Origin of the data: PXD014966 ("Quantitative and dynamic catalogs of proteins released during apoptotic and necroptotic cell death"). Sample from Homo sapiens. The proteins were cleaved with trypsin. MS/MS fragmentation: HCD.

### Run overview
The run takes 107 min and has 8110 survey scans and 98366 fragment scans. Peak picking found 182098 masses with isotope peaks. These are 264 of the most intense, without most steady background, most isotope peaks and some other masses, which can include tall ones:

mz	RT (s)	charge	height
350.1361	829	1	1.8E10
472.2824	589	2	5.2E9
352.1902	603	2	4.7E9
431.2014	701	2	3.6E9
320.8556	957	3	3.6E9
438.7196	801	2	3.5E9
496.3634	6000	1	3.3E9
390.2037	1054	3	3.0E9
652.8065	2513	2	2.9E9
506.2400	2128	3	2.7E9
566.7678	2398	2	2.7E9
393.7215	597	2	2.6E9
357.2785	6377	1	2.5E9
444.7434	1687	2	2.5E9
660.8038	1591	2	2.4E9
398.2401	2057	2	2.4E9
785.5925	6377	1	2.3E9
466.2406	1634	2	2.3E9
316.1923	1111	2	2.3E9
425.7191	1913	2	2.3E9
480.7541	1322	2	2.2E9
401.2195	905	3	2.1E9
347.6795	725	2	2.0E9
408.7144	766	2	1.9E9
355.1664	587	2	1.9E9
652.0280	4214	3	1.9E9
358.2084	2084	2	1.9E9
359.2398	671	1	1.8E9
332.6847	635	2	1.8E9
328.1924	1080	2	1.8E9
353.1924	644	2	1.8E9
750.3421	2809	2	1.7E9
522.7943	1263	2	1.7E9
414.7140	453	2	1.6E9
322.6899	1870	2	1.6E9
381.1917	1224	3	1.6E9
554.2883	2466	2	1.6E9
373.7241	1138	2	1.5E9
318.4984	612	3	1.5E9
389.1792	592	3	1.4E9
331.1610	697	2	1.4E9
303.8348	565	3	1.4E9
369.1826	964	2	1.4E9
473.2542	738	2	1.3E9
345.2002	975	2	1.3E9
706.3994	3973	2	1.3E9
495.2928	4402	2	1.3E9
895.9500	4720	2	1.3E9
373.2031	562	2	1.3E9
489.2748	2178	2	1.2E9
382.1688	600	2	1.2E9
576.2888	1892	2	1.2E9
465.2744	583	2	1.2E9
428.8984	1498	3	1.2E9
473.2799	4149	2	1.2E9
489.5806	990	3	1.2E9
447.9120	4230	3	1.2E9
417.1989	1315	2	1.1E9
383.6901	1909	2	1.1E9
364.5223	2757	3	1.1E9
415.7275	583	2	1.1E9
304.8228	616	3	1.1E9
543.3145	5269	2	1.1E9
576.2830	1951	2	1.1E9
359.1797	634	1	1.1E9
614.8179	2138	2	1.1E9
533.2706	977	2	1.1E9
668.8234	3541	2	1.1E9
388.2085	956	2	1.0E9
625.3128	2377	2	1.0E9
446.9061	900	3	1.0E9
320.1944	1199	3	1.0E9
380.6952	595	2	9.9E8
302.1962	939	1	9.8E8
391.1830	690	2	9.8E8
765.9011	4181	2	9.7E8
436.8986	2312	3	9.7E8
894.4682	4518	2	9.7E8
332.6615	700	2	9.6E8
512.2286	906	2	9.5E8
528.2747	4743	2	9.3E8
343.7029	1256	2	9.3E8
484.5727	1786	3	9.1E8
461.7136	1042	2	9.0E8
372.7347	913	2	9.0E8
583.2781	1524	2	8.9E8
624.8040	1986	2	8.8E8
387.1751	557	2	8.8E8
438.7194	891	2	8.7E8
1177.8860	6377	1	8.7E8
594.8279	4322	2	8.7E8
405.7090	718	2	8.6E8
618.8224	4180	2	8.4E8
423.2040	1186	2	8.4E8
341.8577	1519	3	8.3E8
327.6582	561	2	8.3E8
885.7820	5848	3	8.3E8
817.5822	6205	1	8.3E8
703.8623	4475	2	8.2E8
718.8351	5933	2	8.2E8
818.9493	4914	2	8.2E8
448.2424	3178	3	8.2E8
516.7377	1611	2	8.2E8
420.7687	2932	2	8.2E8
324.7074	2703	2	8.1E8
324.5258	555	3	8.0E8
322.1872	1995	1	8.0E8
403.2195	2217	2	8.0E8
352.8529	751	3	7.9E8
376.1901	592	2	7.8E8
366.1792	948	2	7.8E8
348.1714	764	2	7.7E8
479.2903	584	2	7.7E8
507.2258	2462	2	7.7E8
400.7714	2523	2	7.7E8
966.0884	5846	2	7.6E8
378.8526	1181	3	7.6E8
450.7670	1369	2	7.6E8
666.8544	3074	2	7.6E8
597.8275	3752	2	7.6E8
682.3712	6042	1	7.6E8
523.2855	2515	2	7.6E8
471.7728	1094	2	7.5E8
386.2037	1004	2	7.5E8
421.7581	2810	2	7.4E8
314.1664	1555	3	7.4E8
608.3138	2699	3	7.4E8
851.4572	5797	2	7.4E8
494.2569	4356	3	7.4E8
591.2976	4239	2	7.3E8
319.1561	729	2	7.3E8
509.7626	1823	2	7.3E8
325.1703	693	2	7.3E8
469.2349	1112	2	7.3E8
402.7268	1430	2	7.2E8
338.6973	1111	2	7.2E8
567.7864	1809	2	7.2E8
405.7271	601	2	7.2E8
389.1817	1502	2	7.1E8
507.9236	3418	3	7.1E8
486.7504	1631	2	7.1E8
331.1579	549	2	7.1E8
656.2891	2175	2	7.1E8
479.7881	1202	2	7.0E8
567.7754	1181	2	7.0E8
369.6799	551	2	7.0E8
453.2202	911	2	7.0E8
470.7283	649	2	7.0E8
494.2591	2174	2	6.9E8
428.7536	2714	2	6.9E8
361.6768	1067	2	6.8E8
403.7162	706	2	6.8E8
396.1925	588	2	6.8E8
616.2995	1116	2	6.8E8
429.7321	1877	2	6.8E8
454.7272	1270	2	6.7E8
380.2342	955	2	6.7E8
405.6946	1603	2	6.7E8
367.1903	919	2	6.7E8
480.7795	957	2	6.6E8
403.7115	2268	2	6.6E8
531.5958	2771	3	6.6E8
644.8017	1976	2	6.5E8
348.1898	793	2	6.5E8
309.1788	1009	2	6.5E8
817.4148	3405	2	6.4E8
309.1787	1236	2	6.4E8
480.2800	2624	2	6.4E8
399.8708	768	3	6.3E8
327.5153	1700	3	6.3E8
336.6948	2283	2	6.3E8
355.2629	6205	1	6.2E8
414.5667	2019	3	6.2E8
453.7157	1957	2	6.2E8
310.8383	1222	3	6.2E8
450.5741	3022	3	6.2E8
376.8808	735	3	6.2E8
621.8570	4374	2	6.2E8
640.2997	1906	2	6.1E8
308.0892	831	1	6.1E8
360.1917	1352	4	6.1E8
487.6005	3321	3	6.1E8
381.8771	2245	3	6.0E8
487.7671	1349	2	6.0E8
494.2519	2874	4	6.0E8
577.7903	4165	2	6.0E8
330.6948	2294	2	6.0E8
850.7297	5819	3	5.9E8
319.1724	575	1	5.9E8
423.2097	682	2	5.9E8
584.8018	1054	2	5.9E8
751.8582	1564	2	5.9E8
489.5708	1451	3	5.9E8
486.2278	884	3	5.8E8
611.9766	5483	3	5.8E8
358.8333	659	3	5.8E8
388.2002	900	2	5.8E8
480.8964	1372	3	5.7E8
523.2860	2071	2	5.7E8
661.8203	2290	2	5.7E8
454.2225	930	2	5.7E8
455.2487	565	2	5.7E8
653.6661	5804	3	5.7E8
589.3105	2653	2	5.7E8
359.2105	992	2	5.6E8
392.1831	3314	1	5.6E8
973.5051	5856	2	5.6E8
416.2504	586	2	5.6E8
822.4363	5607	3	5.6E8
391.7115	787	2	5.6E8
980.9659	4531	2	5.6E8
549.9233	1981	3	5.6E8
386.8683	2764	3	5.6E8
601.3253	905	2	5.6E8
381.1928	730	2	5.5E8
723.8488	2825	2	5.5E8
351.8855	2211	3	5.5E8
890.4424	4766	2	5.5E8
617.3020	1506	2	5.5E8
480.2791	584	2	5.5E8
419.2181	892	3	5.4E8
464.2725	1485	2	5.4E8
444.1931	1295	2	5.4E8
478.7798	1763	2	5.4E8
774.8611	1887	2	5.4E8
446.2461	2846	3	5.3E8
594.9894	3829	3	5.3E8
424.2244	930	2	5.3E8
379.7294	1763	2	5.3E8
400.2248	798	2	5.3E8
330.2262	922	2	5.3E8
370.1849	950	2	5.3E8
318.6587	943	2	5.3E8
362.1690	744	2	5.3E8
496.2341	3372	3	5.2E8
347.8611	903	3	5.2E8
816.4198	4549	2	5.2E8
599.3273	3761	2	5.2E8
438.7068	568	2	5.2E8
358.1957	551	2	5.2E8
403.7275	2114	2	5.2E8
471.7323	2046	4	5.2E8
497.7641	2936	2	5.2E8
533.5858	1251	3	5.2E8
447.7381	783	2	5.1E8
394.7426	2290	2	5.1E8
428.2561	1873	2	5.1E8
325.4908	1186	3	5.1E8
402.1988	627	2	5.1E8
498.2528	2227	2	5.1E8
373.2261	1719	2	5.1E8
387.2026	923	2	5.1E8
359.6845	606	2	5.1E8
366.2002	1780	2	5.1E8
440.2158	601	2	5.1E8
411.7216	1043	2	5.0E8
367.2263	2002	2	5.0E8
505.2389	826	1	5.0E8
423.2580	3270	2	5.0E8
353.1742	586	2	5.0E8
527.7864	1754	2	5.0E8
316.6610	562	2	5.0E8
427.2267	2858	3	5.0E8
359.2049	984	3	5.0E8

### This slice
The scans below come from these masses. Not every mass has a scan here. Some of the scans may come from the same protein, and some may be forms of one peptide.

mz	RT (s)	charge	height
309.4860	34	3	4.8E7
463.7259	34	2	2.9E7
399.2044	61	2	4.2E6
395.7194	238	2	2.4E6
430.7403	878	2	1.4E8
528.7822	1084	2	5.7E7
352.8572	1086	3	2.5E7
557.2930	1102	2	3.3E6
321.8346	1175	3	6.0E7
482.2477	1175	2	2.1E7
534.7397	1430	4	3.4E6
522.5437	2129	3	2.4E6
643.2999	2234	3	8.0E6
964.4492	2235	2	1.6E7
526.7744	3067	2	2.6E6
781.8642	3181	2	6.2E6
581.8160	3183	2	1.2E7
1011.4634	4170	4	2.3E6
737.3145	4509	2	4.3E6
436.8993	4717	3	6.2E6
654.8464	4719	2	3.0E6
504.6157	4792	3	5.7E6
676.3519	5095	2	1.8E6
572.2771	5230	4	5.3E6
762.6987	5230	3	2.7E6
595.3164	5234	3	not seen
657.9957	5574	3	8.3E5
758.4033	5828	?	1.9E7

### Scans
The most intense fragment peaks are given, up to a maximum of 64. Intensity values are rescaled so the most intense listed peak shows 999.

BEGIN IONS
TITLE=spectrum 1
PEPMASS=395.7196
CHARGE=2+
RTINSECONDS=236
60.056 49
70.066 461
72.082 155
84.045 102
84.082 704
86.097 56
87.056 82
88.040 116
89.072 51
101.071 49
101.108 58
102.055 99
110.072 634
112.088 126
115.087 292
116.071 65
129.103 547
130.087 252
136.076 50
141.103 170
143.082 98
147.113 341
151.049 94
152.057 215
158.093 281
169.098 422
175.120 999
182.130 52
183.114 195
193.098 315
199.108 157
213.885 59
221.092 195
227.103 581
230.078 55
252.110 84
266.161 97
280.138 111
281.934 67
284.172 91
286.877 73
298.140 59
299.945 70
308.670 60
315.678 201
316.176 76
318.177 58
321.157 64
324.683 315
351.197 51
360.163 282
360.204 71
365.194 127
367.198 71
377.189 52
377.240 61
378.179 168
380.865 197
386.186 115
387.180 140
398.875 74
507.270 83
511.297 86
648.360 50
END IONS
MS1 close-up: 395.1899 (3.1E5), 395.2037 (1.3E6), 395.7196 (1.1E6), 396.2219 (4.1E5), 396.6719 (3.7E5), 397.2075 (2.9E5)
Best candidate: AAHNIHK [0.90]
Protein: SH3 domain-binding protein 1 (SH3BP1, Q9Y3L3) (or a close relative)
Assigned peaks: [(147.113, "y1"), (284.172, "y2"), (511.297, "y4"), (648.360, "y5"), (324.683, "y5^2"), (360.204, "y6^2"), (143.082, "b2"), (280.138, "b3"), (507.270, "b5"), (129.103, "y1-H2O"), (130.087, "y1-NH3"), (266.161, "y2-H2O"), (115.087, "a2"), (365.194, "HNI internal"), (84.082, "Imm-K-NH3"), (86.097, "Imm-L/I"), (87.056, "Imm-N"), (101.108, "Imm-K"), (110.072, "Imm-H")]

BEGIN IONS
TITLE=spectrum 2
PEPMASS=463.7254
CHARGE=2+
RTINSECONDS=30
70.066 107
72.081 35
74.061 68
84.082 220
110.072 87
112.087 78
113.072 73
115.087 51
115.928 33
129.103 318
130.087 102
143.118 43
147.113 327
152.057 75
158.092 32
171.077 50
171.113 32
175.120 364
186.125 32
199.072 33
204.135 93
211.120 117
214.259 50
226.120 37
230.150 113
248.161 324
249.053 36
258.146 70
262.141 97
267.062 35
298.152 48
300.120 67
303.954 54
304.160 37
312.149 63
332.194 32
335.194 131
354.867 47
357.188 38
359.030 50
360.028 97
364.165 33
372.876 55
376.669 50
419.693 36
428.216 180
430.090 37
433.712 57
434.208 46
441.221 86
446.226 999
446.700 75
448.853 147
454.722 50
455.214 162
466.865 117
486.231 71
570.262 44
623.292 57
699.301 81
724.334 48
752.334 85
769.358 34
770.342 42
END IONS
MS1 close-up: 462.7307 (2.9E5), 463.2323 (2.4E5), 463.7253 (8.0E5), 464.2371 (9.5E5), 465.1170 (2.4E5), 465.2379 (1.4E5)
Best candidate: AREEHER [0.99]
Protein: Hsc70-interacting protein (ST13, P50502)
Assigned peaks: [(175.120, "y1"), (304.160, "y2"), (441.221, "y3"), (570.262, "y4"), (699.301, "y5"), (357.188, "b3"), (486.231, "b4"), (623.292, "b5"), (312.149, "b5^2"), (752.334, "b6"), (376.669, "b6^2"), (158.092, "y1-NH3"), (419.693, "y6-NH3^2"), (211.120, "b2-NH3"), (724.334, "a6"), (454.722, "p-H2O^2"), (455.214, "p-NH3^2"), (110.072, "Imm-H"), (112.087, "Imm-R-NH3")]

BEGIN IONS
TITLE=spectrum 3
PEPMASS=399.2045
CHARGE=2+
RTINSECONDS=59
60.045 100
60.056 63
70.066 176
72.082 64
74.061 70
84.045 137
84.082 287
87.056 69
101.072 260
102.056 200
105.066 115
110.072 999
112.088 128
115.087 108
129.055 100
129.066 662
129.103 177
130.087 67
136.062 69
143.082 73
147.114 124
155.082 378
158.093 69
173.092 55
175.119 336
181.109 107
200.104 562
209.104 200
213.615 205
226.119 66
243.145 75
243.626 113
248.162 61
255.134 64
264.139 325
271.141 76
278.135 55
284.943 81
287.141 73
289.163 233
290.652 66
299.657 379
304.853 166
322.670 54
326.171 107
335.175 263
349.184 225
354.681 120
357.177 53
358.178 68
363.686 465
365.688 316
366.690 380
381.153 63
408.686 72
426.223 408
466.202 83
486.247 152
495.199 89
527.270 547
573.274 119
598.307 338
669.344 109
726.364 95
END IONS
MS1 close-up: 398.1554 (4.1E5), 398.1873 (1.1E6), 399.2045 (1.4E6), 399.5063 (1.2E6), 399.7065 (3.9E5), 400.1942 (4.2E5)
Best candidate: AGAATHNR [0.99]
Protein: Polyhomeotic-like protein 2 (PHC2, Q8IXK0)
Assigned peaks: [(175.119, "y1"), (289.163, "y2"), (426.223, "y3"), (527.270, "y4"), (264.139, "y4^2"), (598.307, "y5"), (299.657, "y5^2"), (669.344, "y6"), (335.175, "y6^2"), (726.364, "y7"), (363.686, "y7^2"), (129.066, "b2"), (200.104, "b3"), (271.141, "b4"), (158.093, "y1-NH3"), (255.134, "y4-H2O^2"), (290.652, "y5-H2O^2"), (326.171, "y6-H2O^2"), (354.681, "y7-H2O^2"), (101.072, "a2"), (243.145, "a4"), (115.087, "AA-CO internal"), (143.082, "AA internal"), (155.082, "AT-H2O internal"), (173.092, "AT internal"), (74.061, "Imm-T"), (87.056, "Imm-N"), (110.072, "Imm-H"), (112.088, "Imm-R-NH3")]

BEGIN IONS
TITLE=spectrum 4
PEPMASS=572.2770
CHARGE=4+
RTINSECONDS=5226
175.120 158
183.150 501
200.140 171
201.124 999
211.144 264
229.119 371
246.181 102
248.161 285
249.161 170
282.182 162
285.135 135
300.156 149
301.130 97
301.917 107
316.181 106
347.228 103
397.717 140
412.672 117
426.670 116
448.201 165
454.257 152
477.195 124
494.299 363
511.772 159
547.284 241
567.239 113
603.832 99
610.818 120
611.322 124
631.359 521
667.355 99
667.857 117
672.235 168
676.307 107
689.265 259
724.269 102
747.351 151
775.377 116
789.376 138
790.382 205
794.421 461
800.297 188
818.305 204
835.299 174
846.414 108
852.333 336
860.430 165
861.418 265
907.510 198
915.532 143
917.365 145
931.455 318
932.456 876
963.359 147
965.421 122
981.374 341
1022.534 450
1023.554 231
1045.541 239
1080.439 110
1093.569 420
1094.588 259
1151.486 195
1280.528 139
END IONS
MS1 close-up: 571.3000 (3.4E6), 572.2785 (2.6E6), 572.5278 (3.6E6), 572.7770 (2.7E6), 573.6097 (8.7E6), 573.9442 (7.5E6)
Best candidate: VEQC(+57.02)RDEYLADLYHFVTK [0.99]
Protein: SH3 domain-binding protein 1 (SH3BP1, Q9Y3L3) (or a close relative)
Assigned peaks: [(248.161, "y2"), (347.228, "y3"), (494.299, "y4"), (631.359, "y5"), (316.181, "y5^2"), (794.421, "y6"), (397.717, "y6^2"), (907.510, "y7"), (454.257, "y7^2"), (1022.534, "y8"), (511.772, "y8^2"), (1093.569, "y9"), (547.284, "y9^2"), (603.832, "y10^2"), (229.119, "b2"), (1080.439, "b8"), (201.124, "a2"), (300.156, "LAD internal"), (448.201, "YHF internal")]

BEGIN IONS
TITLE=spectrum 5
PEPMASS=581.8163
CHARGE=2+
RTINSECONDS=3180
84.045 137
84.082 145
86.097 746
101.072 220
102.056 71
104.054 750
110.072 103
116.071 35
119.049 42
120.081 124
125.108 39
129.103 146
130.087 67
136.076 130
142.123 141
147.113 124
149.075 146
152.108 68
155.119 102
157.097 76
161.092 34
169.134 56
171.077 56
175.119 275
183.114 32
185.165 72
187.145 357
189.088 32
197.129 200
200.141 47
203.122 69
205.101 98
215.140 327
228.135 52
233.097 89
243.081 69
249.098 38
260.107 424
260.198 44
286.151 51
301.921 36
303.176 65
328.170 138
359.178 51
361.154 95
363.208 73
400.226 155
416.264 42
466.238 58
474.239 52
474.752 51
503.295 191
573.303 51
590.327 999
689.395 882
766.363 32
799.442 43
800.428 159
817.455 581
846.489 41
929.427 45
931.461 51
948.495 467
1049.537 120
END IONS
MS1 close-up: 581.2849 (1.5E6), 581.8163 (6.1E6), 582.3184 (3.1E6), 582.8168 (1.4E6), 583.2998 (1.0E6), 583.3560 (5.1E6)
Best candidate: LTMQVSSLQR [0.99]
Protein: Protein DEK (DEK, P35659)
Assigned peaks: [(175.119, "y1"), (303.176, "y2"), (416.264, "y3"), (503.295, "y4"), (590.327, "y5"), (689.395, "y6"), (817.455, "y7"), (948.495, "y8"), (474.752, "y8^2"), (1049.537, "y9"), (215.140, "b2"), (474.239, "b4"), (573.303, "b5"), (286.151, "y2-NH3"), (799.442, "y7-H2O"), (800.428, "y7-NH3"), (400.226, "y7-H2O^2"), (931.461, "y8-NH3"), (466.238, "y8-NH3^2"), (197.129, "b2-H2O"), (328.170, "b3-H2O"), (187.145, "a2"), (200.141, "QV-CO internal"), (205.101, "TM-CO internal"), (228.135, "QV internal"), (233.097, "TM internal"), (260.107, "MQ internal"), (359.178, "MQV internal"), (361.154, "TMQ internal"), (84.045, "Imm-Q-NH3"), (86.097, "Imm-L/I"), (101.072, "Imm-Q"), (104.054, "Imm-M")]

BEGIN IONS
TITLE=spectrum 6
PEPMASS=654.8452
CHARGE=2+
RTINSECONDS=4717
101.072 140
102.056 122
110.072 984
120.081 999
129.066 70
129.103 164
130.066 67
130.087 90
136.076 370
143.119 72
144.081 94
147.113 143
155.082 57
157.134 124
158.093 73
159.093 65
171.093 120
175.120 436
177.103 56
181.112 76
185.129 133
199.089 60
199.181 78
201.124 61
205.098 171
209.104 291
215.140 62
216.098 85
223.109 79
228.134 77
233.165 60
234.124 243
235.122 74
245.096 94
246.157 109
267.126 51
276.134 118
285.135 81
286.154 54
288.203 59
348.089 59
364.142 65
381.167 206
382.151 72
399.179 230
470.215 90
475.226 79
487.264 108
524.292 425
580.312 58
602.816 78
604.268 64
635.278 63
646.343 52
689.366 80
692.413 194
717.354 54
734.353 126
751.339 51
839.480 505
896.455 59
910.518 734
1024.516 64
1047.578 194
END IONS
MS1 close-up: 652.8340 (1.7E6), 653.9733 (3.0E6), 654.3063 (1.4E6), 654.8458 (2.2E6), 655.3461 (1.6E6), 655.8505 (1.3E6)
Best candidate: NFHAFYQLLR [0.99]
Protein: Unconventional myosin-Ig (MYO1G, B0I1T2)
Assigned peaks: [(175.120, "y1"), (288.203, "y2"), (692.413, "y5"), (839.480, "y6"), (910.518, "y7"), (1047.578, "y8"), (524.292, "y8^2"), (399.179, "b3"), (470.215, "b4"), (158.093, "y1-NH3"), (245.096, "b2-NH3"), (381.167, "b3-H2O"), (382.151, "b3-NH3"), (234.124, "a2"), (209.104, "HA internal"), (285.135, "FH internal"), (101.072, "Imm-Q"), (110.072, "Imm-H"), (120.081, "Imm-F"), (136.076, "Imm-Y")]

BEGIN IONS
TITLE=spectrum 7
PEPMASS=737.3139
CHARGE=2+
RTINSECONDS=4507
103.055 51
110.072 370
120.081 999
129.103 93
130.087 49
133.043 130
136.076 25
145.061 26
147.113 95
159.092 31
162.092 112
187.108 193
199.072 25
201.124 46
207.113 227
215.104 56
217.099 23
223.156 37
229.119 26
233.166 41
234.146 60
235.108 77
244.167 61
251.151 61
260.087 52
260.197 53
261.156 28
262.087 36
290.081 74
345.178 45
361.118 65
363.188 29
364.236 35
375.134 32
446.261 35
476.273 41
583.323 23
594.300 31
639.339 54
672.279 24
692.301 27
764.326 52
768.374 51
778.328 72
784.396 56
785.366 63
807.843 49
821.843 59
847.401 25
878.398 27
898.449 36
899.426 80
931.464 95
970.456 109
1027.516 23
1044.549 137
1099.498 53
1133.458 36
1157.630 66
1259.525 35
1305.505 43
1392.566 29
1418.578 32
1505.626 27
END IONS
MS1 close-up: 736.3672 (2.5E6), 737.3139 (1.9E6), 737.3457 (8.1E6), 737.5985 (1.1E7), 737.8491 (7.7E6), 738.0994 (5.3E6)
Best candidate: DVC(+57.02)EAMEYLESK [0.99]
Protein: Tyrosine-protein kinase BTK (BTK, Q06187)
Assigned peaks: [(147.113, "y1"), (234.146, "y2"), (363.188, "y3"), (476.273, "y4"), (639.339, "y5"), (768.374, "y6"), (899.426, "y7"), (970.456, "y8"), (1099.498, "y9"), (1259.525, "y10"), (215.104, "b2"), (375.134, "b3"), (129.103, "y1-H2O"), (130.087, "y1-NH3"), (345.178, "y3-H2O"), (187.108, "a2"), (361.118, "C(+57.02)EA internal"), (133.043, "Imm-C(cam)"), (136.076, "Imm-Y")]
Another precursor seems to contribute: FSGDLDDQTC(+57.02)REDLHILFSNHGEIK (4+), giving b2 235.108, y2 260.197, y4 446.261, y5 583.323, y7 784.396, y8 931.464, y9 1044.549, y10 1157.630

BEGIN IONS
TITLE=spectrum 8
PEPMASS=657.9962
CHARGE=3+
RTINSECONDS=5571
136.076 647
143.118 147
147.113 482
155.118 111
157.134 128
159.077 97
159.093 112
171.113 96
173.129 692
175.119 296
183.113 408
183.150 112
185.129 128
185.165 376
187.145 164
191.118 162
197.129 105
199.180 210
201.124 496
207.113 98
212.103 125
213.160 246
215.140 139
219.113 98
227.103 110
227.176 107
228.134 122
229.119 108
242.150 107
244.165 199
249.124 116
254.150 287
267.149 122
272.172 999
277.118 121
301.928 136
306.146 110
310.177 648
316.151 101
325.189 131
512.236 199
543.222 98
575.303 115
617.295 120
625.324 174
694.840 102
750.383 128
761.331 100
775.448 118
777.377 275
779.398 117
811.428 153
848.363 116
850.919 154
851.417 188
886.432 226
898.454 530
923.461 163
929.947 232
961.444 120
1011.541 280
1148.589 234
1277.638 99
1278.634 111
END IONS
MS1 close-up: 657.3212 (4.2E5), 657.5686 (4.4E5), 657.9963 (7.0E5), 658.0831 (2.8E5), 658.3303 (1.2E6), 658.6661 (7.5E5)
Best candidate: LSAFFEEHISSVLSDYK [0.99]
Protein: PH-interacting protein (PHIP, Q8WWQ0)
Assigned peaks: [(147.113, "y1"), (310.177, "y2"), (512.236, "y4"), (625.324, "y5"), (811.428, "y7"), (898.454, "y8"), (1011.541, "y9"), (1148.589, "y10"), (1277.638, "y11"), (777.377, "y13^2"), (850.919, "y14^2"), (886.432, "y15^2"), (929.947, "y16^2"), (201.124, "b2"), (961.444, "b8"), (694.840, "y12-H2O^2"), (183.113, "b2-H2O"), (254.150, "b3-H2O"), (173.129, "a2"), (244.165, "a3"), (159.077, "SA internal"), (185.165, "VL-CO internal"), (191.118, "AF-CO internal"), (213.160, "VL internal"), (219.113, "AF internal"), (249.124, "FE-CO internal"), (277.118, "FE internal"), (306.146, "SAF internal"), (316.151, "LSD internal"), (543.222, "FEEH internal"), (136.076, "Imm-Y"), (851.417, "y14^2 isotope"), (1278.634, "y11 isotope")]

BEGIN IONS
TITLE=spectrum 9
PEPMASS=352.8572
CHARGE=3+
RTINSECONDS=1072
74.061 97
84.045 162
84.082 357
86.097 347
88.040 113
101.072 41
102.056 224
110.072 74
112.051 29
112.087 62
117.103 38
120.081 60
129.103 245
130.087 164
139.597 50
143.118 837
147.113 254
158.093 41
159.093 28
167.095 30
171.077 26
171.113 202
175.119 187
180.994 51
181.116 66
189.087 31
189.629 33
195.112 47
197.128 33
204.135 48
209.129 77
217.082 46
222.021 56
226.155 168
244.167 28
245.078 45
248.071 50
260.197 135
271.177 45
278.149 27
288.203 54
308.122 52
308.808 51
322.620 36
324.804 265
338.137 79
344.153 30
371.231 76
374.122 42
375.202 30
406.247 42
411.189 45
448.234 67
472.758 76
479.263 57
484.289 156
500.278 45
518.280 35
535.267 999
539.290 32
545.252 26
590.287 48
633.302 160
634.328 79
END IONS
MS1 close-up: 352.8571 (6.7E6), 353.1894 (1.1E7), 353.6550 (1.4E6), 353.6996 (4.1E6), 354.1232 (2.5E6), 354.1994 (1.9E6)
Best candidate: KPPTDEELK [0.99]
Protein: Protein DEK (DEK, P35659)
Assigned peaks: [(147.113, "y1"), (74.061, "y1^2"), (260.197, "y2"), (518.280, "y4"), (633.302, "y5"), (226.155, "b2"), (539.290, "b5"), (129.103, "y1-H2O"), (130.087, "y1-NH3"), (371.231, "y3-H2O"), (500.278, "y4-H2O"), (209.129, "b2-NH3"), (406.247, "b4-H2O"), (374.122, "DEE internal"), (411.189, "PPTD internal"), (84.045, "Imm-E-H2O"), (84.082, "Imm-K-NH3"), (86.097, "Imm-L/I"), (88.040, "Imm-D"), (102.056, "Imm-E")]

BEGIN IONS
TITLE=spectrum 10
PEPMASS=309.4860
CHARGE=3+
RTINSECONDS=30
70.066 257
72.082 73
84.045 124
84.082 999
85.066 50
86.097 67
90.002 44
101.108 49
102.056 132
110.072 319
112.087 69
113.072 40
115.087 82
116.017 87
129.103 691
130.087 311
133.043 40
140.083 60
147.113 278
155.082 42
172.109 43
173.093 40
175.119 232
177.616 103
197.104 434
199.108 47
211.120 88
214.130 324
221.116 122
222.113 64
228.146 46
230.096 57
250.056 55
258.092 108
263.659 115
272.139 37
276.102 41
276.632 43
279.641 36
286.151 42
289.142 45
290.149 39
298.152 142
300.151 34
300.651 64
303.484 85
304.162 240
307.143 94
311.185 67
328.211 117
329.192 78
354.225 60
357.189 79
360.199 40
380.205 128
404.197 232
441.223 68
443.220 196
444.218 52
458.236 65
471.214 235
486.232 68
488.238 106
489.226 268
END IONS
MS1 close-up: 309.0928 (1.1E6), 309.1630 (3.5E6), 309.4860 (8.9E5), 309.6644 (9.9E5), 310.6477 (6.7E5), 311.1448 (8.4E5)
The same neutral mass as scan 2, in a different charge state and at about the same time. The peaks in common include scan 2's b3, b4, y1, y2 and y3.
Best candidate: AREEHER [0.95]
Protein: Hsc70-interacting protein (ST13, P50502)
Assigned peaks: [(175.119, "y1"), (304.162, "y2"), (441.223, "y3"), (221.116, "y3^2"), (228.146, "b2"), (357.189, "b3"), (486.232, "b4"), (286.151, "y2-H2O"), (276.632, "y4-H2O^2"), (211.120, "b2-NH3"), (329.192, "a3"), (458.236, "a4"), (303.484, "p-H2O^3"), (84.045, "Imm-E-H2O"), (102.056, "Imm-E"), (110.072, "Imm-H"), (112.087, "Imm-R-NH3")]

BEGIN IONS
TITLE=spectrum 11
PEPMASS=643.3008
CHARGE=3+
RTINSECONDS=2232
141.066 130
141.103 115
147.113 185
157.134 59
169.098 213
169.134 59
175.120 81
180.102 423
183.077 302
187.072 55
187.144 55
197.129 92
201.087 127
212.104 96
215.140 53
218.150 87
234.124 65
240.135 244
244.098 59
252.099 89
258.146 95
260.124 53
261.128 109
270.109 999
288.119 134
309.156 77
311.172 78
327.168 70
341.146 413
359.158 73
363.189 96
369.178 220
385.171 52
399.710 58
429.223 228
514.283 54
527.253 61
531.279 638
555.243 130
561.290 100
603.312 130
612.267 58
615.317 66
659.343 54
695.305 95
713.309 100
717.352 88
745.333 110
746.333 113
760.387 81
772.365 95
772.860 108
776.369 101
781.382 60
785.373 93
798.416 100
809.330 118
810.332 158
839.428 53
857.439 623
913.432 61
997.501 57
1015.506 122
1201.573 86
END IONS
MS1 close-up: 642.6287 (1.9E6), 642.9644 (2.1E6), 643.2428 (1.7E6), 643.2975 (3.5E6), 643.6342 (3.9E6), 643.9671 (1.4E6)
Best candidate: (+42.01)-SASAPAAEGEGTPTQPASEK [0.99]
Protein: Protein DEK (DEK, P35659)
Assigned peaks: [(147.113, "y1"), (363.189, "y3"), (531.279, "y5"), (659.343, "y6"), (760.387, "y7"), (857.439, "y8"), (429.223, "y8^2"), (1015.506, "y10"), (1201.573, "y12"), (785.373, "y16^2"), (201.087, "b2"), (288.119, "b3"), (359.158, "b4"), (527.253, "b6"), (258.146, "y2-H2O"), (839.428, "y8-H2O"), (997.501, "y10-H2O"), (776.369, "y16-H2O^2"), (183.077, "b2-H2O"), (270.109, "b3-H2O"), (341.146, "b4-H2O"), (260.124, "a3"), (141.103, "AP-CO internal"), (169.098, "AP internal"), (187.072, "EG internal"), (240.135, "APA internal"), (309.156, "PTQ-H2O internal"), (311.172, "APAA internal"), (327.168, "PTQ internal"), (369.178, "PAAE internal"), (385.171, "EGTP internal"), (555.243, "PAAEGE internal")]

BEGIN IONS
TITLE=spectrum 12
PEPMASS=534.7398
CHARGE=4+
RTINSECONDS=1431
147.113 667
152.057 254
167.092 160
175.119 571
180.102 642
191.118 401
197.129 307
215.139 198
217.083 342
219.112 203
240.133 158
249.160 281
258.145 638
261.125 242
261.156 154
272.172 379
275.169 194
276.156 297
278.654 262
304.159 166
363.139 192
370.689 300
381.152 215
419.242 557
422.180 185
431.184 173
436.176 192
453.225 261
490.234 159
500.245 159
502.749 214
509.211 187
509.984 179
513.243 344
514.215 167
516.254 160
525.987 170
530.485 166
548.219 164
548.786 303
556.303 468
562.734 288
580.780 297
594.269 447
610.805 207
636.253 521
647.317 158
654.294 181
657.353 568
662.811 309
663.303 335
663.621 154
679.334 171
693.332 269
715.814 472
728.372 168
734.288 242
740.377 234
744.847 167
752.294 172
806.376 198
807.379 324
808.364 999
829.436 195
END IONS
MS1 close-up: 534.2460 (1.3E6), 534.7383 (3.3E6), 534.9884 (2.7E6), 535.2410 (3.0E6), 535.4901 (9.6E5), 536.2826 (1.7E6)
Best candidate: ENHGQADHSPSM(+15.99)TATHFPR [0.99]
Protein: SH3 domain-binding protein 1 (SH3BP1, Q9Y3L3) (or a close relative)
Assigned peaks: [(175.119, "y1"), (272.172, "y2"), (419.242, "y3"), (556.303, "y4"), (278.654, "y4^2"), (657.353, "y5"), (829.436, "y7"), (580.780, "y10^2"), (381.152, "b3"), (752.294, "b7"), (363.139, "b3-H2O"), (548.219, "b5-H2O"), (734.288, "b7-H2O"), (436.176, "b8-H2O^2"), (530.485, "p-NH3^4")]

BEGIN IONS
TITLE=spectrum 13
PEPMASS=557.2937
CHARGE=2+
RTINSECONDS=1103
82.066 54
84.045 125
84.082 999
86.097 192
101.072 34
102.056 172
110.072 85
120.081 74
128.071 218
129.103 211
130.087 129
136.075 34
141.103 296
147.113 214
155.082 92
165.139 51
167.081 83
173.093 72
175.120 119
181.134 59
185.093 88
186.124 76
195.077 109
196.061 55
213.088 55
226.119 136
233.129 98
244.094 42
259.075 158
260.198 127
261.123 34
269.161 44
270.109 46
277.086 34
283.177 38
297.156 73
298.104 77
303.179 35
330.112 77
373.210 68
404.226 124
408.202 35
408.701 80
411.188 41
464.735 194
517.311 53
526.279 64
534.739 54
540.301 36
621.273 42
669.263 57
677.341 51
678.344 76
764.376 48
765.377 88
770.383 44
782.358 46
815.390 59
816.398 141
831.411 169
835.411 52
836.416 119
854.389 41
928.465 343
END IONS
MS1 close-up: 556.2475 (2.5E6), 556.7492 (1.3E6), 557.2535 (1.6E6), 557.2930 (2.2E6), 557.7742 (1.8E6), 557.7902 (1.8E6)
Against scan 9, the neutral mass is about 57.02 Da heavier. Shared peaks include that scan's y1 and y2. Moved by the same mass: scan 9's b2 to 283.177.
Best candidate: (+57.02)-KPPTDEELK [0.80] / K(+57.02)PPTDEELK [0.10]
Protein: Protein DEK (DEK, P35659)
Assigned peaks, taking the likeliest candidate: [(147.113, "y1"), (260.198, "y2"), (831.411, "y7"), (928.465, "y8"), (464.735, "y8^2"), (186.124, "b1"), (283.177, "b2"), (854.389, "b7"), (129.103, "y1-H2O"), (130.087, "y1-NH3"), (411.188, "PPTD internal"), (84.045, "Imm-E-H2O"), (84.082, "Imm-K-NH3"), (86.097, "Imm-L/I"), (102.056, "Imm-E")]

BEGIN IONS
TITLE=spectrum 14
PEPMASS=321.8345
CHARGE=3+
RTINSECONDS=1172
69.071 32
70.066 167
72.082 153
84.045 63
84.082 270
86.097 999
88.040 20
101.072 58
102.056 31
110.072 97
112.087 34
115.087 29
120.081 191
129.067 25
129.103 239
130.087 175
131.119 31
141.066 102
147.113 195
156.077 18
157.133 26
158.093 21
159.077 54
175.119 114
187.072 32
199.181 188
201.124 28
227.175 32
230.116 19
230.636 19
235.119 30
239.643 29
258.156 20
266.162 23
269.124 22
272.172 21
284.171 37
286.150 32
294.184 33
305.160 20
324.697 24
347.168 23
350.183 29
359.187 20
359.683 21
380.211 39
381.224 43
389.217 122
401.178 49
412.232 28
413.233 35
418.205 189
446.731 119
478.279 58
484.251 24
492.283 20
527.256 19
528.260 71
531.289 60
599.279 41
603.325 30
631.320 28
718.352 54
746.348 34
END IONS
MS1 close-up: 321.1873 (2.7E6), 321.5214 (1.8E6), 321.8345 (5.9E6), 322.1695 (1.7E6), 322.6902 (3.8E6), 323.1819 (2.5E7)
Best candidate: ADERPTFK [0.99]
Protein: Tyrosine-protein kinase BTK (BTK, Q06187)
Assigned peaks: [(147.113, "y1"), (294.184, "y2"), (492.283, "y4"), (324.697, "y5^2"), (389.217, "y6^2"), (446.731, "y7^2"), (187.072, "b2"), (129.103, "y1-H2O"), (130.087, "y1-NH3"), (380.211, "y6-H2O^2"), (159.077, "a2"), (401.178, "DER internal"), (484.251, "ERPT internal"), (70.066, "Imm-P"), (84.045, "Imm-E-H2O"), (84.082, "Imm-K-NH3"), (88.040, "Imm-D"), (102.056, "Imm-E"), (112.087, "Imm-R-NH3"), (120.081, "Imm-F")]

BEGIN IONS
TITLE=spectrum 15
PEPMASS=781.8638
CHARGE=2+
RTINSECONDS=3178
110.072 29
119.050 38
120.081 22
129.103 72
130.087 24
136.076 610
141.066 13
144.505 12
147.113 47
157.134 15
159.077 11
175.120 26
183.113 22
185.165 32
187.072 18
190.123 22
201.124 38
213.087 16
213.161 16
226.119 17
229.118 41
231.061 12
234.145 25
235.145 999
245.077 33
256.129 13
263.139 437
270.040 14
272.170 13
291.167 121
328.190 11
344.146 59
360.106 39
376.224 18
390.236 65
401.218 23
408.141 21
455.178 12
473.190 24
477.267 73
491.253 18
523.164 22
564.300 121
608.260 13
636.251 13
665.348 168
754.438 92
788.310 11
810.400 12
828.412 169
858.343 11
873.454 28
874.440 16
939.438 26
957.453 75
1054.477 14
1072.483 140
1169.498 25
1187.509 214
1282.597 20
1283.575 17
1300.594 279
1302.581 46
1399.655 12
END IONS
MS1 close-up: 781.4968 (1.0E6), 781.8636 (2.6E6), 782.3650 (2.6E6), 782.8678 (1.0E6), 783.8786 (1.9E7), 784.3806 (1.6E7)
Best candidate: YVLDDEYTSSVGSK [0.99]
Protein: Tyrosine-protein kinase BTK (BTK, Q06187)
Assigned peaks: [(147.113, "y1"), (234.145, "y2"), (291.167, "y3"), (390.236, "y4"), (477.267, "y5"), (564.300, "y6"), (665.348, "y7"), (828.412, "y8"), (957.453, "y9"), (1072.483, "y10"), (1187.509, "y11"), (1300.594, "y12"), (1399.655, "y13"), (263.139, "b2"), (376.224, "b3"), (491.253, "b4"), (129.103, "y1-H2O"), (130.087, "y1-NH3"), (810.400, "y8-H2O"), (939.438, "y9-H2O"), (1054.477, "y10-H2O"), (1169.498, "y11-H2O"), (1283.575, "y12-NH3"), (235.145, "a2"), (185.165, "VL-CO internal"), (201.124, "LD-CO internal"), (213.161, "VL internal"), (229.118, "LD internal"), (231.061, "DD internal"), (245.077, "DE internal"), (328.190, "VLD internal"), (344.146, "LDD internal"), (360.106, "DDE internal"), (408.141, "DEY internal"), (473.190, "LDDE internal"), (523.164, "DDEY internal"), (136.076, "Imm-Y")]

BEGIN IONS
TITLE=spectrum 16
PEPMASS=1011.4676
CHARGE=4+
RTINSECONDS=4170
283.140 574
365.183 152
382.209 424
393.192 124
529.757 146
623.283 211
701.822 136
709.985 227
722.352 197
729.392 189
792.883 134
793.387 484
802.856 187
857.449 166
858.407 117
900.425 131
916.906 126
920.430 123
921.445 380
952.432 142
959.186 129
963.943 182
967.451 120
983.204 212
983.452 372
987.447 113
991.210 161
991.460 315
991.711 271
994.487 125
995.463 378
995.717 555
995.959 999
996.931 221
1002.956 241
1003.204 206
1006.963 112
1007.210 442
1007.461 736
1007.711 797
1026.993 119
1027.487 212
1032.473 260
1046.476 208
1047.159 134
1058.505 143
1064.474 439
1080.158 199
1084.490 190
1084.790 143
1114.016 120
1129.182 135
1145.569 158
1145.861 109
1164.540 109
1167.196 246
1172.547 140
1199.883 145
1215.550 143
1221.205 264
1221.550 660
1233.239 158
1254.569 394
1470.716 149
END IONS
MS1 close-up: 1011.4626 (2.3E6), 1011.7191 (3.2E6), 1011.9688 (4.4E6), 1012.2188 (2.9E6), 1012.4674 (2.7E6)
Best candidate: NPAVYNFTHQGAGLNMTVHSALDSDEQSHQAVTEAM(+15.99)R [0.99]
Protein: Unconventional myosin-Ig (MYO1G, B0I1T2)
Assigned peaks: [(393.192, "y3"), (623.283, "y5"), (722.352, "y6"), (793.387, "y7"), (921.445, "y8"), (1058.505, "y9"), (529.757, "y9^2"), (701.822, "y12^2"), (802.856, "y14^2"), (916.906, "y16^2"), (952.432, "y17^2"), (1064.474, "y19^2"), (709.985, "y19^3"), (1114.016, "y20^2"), (1164.540, "y21^2"), (1221.205, "y33^3"), (283.140, "b3"), (382.209, "b4"), (1172.547, "b10"), (1470.716, "b14"), (792.883, "b15^2"), (858.407, "b16^2"), (1026.993, "b19^2"), (729.392, "y7-CH4SO"), (857.449, "y8-CH4SO"), (920.430, "y17-CH4SO^2"), (1032.473, "y19-CH4SO^2"), (1221.550, "y22-NH3^2"), (365.183, "b4-NH3"), (900.425, "b17-NH3^2"), (995.463, "p-CH4SO^4"), (1006.963, "p-H2O^4"), (1007.210, "p-NH3^4"), (995.717, "p-CH4SO^4 isotope"), (995.959, "p-CH4SO^4 2nd isotope"), (1007.461, "p-NH3^4 isotope"), (1007.711, "p-NH3^4 2nd isotope"), (1027.487, "b19^2 isotope")]

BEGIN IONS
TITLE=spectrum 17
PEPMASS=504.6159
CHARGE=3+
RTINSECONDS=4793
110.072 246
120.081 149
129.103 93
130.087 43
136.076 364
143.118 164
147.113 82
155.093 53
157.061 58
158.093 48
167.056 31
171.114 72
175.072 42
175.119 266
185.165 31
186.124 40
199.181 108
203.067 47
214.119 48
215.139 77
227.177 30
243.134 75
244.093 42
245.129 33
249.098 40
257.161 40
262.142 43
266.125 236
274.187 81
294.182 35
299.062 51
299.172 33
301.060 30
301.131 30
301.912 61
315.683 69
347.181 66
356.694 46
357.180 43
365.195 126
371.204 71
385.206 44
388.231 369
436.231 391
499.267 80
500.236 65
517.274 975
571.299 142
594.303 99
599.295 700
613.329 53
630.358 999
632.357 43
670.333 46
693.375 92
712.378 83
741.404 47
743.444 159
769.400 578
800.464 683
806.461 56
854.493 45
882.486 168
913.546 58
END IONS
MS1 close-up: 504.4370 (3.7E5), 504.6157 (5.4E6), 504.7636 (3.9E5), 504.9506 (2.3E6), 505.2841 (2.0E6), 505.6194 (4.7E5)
Best candidate: HQVAYLGLLENVR [0.99]
Protein: Unconventional myosin-Ig (MYO1G, B0I1T2)
Assigned peaks: [(175.119, "y1"), (274.187, "y2"), (388.231, "y3"), (517.274, "y4"), (630.358, "y5"), (315.683, "y5^2"), (743.444, "y6"), (800.464, "y7"), (913.546, "y8"), (266.125, "b2"), (365.195, "b3"), (436.231, "b4"), (599.295, "b5"), (712.378, "b6"), (356.694, "b6^2"), (769.400, "b7"), (385.206, "b7^2"), (882.486, "b8"), (158.093, "y1-NH3"), (257.161, "y2-NH3"), (371.204, "y3-NH3"), (499.267, "y4-H2O"), (613.329, "y5-NH3"), (249.098, "b2-NH3"), (347.181, "b3-H2O"), (571.299, "a5"), (741.404, "a7"), (854.493, "a8"), (143.118, "VA-CO internal"), (171.114, "VA internal"), (186.124, "NV-CO internal"), (199.181, "LL-CO internal"), (214.119, "NV internal"), (215.139, "LE-CO internal"), (227.177, "LL internal"), (243.134, "LE internal"), (244.093, "EN internal"), (299.172, "QVA internal"), (357.180, "LEN internal"), (110.072, "Imm-H"), (136.076, "Imm-Y")]

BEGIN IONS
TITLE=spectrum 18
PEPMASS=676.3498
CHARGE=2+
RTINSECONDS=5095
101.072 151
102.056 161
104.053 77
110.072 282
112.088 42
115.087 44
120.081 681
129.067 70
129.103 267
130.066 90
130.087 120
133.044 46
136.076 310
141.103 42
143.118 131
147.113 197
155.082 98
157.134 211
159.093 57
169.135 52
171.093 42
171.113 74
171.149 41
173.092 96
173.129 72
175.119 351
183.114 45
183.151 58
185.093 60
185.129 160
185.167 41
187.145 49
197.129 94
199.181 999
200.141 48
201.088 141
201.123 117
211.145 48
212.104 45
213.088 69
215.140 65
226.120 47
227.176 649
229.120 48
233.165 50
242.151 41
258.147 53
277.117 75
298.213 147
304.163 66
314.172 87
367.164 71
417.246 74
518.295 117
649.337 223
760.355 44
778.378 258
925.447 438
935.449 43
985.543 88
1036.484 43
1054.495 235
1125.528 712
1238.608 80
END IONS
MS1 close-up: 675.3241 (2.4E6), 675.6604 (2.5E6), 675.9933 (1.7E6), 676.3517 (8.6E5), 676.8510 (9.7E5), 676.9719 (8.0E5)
Best candidate: ILAEFEMTLER [0.99]
Protein: SH3 domain-binding protein 1 (SH3BP1, Q9Y3L3) (or a close relative)
Assigned peaks: [(175.119, "y1"), (304.163, "y2"), (417.246, "y3"), (518.295, "y4"), (649.337, "y5"), (778.378, "y6"), (925.447, "y7"), (1054.495, "y8"), (1125.528, "y9"), (1238.608, "y10"), (227.176, "b2"), (298.213, "b3"), (935.449, "b8"), (1036.484, "y8-H2O"), (199.181, "a2"), (157.134, "LA-CO internal"), (173.092, "AE-CO internal"), (185.129, "LA internal"), (187.145, "TL-CO internal"), (197.129, "TL-H2O internal"), (201.088, "AE internal"), (215.140, "TL internal"), (277.117, "EF internal"), (314.172, "LAE internal"), (102.056, "Imm-E"), (104.053, "Imm-M"), (112.088, "Imm-R-NH3"), (120.081, "Imm-F")]

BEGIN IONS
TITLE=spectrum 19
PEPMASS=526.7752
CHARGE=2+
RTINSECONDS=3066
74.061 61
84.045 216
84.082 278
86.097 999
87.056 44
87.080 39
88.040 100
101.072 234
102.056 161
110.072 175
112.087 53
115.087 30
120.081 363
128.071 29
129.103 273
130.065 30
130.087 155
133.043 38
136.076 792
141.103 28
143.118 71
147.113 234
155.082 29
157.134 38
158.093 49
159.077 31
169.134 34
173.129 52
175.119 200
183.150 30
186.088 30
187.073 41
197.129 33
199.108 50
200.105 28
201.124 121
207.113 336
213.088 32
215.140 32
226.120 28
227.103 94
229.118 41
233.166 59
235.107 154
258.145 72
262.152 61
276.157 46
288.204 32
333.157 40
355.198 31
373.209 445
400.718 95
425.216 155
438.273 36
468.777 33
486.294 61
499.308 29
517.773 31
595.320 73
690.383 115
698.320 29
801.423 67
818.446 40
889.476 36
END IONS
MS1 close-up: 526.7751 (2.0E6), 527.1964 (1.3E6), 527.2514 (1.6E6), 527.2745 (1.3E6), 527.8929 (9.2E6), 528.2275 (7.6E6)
Best candidate: YAQGFLPEK [0.99]
Protein: Polyhomeotic-like protein 2 (PHC2, Q8IXK0)
Assigned peaks: [(147.113, "y1"), (276.157, "y2"), (373.209, "y3"), (486.294, "y4"), (690.383, "y6"), (818.446, "y7"), (889.476, "y8"), (235.107, "b2"), (129.103, "y1-H2O"), (130.087, "y1-NH3"), (258.145, "y2-H2O"), (355.198, "y3-H2O"), (801.423, "y7-NH3"), (400.718, "y7-H2O^2"), (207.113, "a2"), (517.773, "p-H2O^2"), (158.093, "QG-CO internal"), (186.088, "QG internal"), (199.108, "PE-CO internal"), (200.105, "AQ internal"), (227.103, "PE internal"), (333.157, "QGF internal"), (84.045, "Imm-E-H2O"), (84.082, "Imm-K-NH3"), (86.097, "Imm-L/I"), (101.072, "Imm-Q"), (102.056, "Imm-E"), (120.081, "Imm-F"), (136.076, "Imm-Y")]

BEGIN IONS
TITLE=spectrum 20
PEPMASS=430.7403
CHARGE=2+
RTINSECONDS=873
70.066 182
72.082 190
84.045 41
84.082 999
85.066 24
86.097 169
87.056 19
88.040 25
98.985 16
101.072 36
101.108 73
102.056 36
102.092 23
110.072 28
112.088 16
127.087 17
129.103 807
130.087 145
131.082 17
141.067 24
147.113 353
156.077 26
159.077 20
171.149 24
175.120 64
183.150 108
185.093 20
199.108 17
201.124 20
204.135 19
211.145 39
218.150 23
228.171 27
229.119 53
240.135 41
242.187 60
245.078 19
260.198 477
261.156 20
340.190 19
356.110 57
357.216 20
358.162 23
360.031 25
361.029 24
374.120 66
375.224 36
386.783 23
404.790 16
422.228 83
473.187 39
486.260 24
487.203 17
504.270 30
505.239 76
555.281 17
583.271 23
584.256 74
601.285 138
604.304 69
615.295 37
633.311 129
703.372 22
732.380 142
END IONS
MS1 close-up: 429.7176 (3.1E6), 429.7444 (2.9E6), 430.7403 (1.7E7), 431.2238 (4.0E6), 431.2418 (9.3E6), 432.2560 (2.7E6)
Best candidate: KVEEDLK [0.99]
Protein: Hsc70-interacting protein (ST13, P50502) (or a close relative)
Assigned peaks: [(147.113, "y1"), (260.198, "y2"), (375.224, "y3"), (504.270, "y4"), (633.311, "y5"), (732.380, "y6"), (228.171, "b2"), (357.216, "b3"), (486.260, "b4"), (601.285, "b5"), (129.103, "y1-H2O"), (130.087, "y1-NH3"), (242.187, "y2-H2O"), (615.295, "y5-H2O"), (211.145, "b2-NH3"), (340.190, "b3-NH3"), (583.271, "b5-H2O"), (584.256, "b5-NH3"), (101.108, "a1"), (422.228, "p-NH3^2"), (201.124, "VE-CO internal"), (229.119, "VE internal"), (245.078, "ED internal"), (356.110, "EED-H2O internal"), (358.162, "VEE internal"), (374.120, "EED internal"), (473.187, "VEED internal"), (487.203, "EEDL internal"), (72.082, "Imm-V"), (84.045, "Imm-E-H2O"), (84.082, "Imm-K-NH3"), (86.097, "Imm-L/I"), (88.040, "Imm-D"), (102.056, "Imm-E")]

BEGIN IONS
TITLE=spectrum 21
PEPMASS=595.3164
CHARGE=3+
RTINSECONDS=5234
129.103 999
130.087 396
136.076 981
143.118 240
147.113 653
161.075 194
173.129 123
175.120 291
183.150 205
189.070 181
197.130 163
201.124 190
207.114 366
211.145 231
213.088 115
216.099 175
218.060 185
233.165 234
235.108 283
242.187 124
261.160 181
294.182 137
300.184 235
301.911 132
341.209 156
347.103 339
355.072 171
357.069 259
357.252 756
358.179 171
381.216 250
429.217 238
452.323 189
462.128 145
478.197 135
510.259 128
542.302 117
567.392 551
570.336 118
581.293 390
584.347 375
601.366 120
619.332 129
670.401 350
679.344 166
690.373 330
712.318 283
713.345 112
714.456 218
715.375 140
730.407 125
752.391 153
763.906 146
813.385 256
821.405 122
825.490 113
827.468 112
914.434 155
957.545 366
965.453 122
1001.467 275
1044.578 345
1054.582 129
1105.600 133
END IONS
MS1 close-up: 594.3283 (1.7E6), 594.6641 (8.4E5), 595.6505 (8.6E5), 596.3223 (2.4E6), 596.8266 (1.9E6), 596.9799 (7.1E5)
Best candidate: KLPLM(+15.99)ALSTTMAESFK [0.99]
Protein: SH3 domain-binding protein 1 (SH3BP1, Q9Y3L3) (or a close relative)
Assigned peaks: [(147.113, "y1"), (294.182, "y2"), (381.216, "y3"), (510.259, "y4"), (581.293, "y5"), (813.385, "y7"), (914.434, "y8"), (1001.467, "y9"), (242.187, "b2"), (452.323, "b4"), (300.184, "b5^2"), (670.401, "b6"), (129.103, "y1-H2O"), (130.087, "y1-NH3"), (358.179, "PLM(+15.99) internal"), (429.217, "PLM(+15.99)A internal"), (542.302, "PLM(+15.99)AL internal")]

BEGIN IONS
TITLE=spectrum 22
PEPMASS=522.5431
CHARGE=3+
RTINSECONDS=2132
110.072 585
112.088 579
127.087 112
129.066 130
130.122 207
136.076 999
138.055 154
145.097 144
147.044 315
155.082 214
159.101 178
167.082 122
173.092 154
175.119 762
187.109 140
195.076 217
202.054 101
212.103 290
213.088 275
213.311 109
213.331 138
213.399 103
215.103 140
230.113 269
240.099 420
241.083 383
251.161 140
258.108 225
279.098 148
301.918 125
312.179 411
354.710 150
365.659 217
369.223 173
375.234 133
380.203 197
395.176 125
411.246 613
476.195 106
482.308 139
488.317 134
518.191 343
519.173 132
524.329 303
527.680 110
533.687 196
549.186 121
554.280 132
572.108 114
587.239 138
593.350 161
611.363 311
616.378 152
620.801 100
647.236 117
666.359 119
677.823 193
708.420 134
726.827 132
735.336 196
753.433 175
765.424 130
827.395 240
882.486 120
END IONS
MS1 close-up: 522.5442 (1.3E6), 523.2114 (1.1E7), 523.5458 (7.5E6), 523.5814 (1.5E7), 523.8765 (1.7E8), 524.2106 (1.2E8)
Best candidate: none found

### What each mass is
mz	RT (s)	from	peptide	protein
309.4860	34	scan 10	AREEHER	ST13
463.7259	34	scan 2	AREEHER	ST13
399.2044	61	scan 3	AGAATHNR	PHC2
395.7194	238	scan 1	AAHNIHK	SH3BP1 (or a close relative)
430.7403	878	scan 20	KVEEDLK	ST13 (or a close relative)
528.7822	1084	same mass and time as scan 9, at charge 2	KPPTDEELK	DEK
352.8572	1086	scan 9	KPPTDEELK	DEK
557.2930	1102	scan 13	(+57.02)-KPPTDEELK (site uncertain)	DEK
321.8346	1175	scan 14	ADERPTFK	BTK
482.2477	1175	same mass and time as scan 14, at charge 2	ADERPTFK	BTK
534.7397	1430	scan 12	ENHGQADHSPSM(+15.99)TATHFPR	SH3BP1 (or a close relative)
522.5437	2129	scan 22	unknown	-
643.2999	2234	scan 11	(+42.01)-SASAPAAEGEGTPTQPASEK	DEK
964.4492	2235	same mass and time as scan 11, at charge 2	(+42.01)-SASAPAAEGEGTPTQPASEK	DEK
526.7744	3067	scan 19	YAQGFLPEK	PHC2
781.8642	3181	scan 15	YVLDDEYTSSVGSK	BTK
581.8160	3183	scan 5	LTMQVSSLQR	DEK
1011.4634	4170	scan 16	NPAVYNFTHQGAGLNMTVHSALDSDEQSHQAVTEAM(+15.99)R	MYO1G
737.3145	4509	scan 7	DVC(+57.02)EAMEYLESK	BTK
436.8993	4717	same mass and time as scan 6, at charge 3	NFHAFYQLLR	MYO1G
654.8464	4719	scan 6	NFHAFYQLLR	MYO1G
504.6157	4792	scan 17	HQVAYLGLLENVR	MYO1G
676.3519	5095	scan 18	ILAEFEMTLER	SH3BP1 (or a close relative)
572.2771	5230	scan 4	VEQC(+57.02)RDEYLADLYHFVTK	SH3BP1 (or a close relative)
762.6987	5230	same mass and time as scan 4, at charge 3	VEQC(+57.02)RDEYLADLYHFVTK	SH3BP1 (or a close relative)
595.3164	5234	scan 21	KLPLM(+15.99)ALSTTMAESFK	SH3BP1 (or a close relative)
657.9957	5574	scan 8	LSAFFEEHISSVLSDYK	PHIP
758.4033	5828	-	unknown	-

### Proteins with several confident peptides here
- Scans 1, 4, 12, 18 and 21: 5 peptides of SH3 domain-binding protein 1 (SH3BP1, Q9Y3L3). These scans cover residues 45-51, 71-86, 111-121, 202-219 and 254-272 of its 701 residues. Each could also come from a close relative.
- Scans 2, 10 and 20: 2 peptides of Hsc70-interacting protein (ST13, P50502). These scans cover residues 64-70 and 257-263 of its 369 residues. 1 of the peptides could also come from a close relative.
- Scans 3 and 19: 2 peptides of Polyhomeotic-like protein 2 (PHC2, Q8IXK0). These scans cover residues 601-609 and 690-697 of its 858 residues.
- Scans 5, 9, 11 and 13: 3 peptides of Protein DEK (DEK, P35659). These scans cover residues 2-21, 66-75 and 318-326 of its 375 residues.
- Scans 6, 16 and 17: 3 peptides of Unconventional myosin-Ig (MYO1G, B0I1T2). These scans cover residues 200-209, 224-260 and 620-632 of its 1018 residues.
- Scans 7, 14 and 15: 3 peptides of Tyrosine-protein kinase BTK (BTK, Q06187). These scans cover residues 504-515, 545-558 and 638-645 of its 659 residues.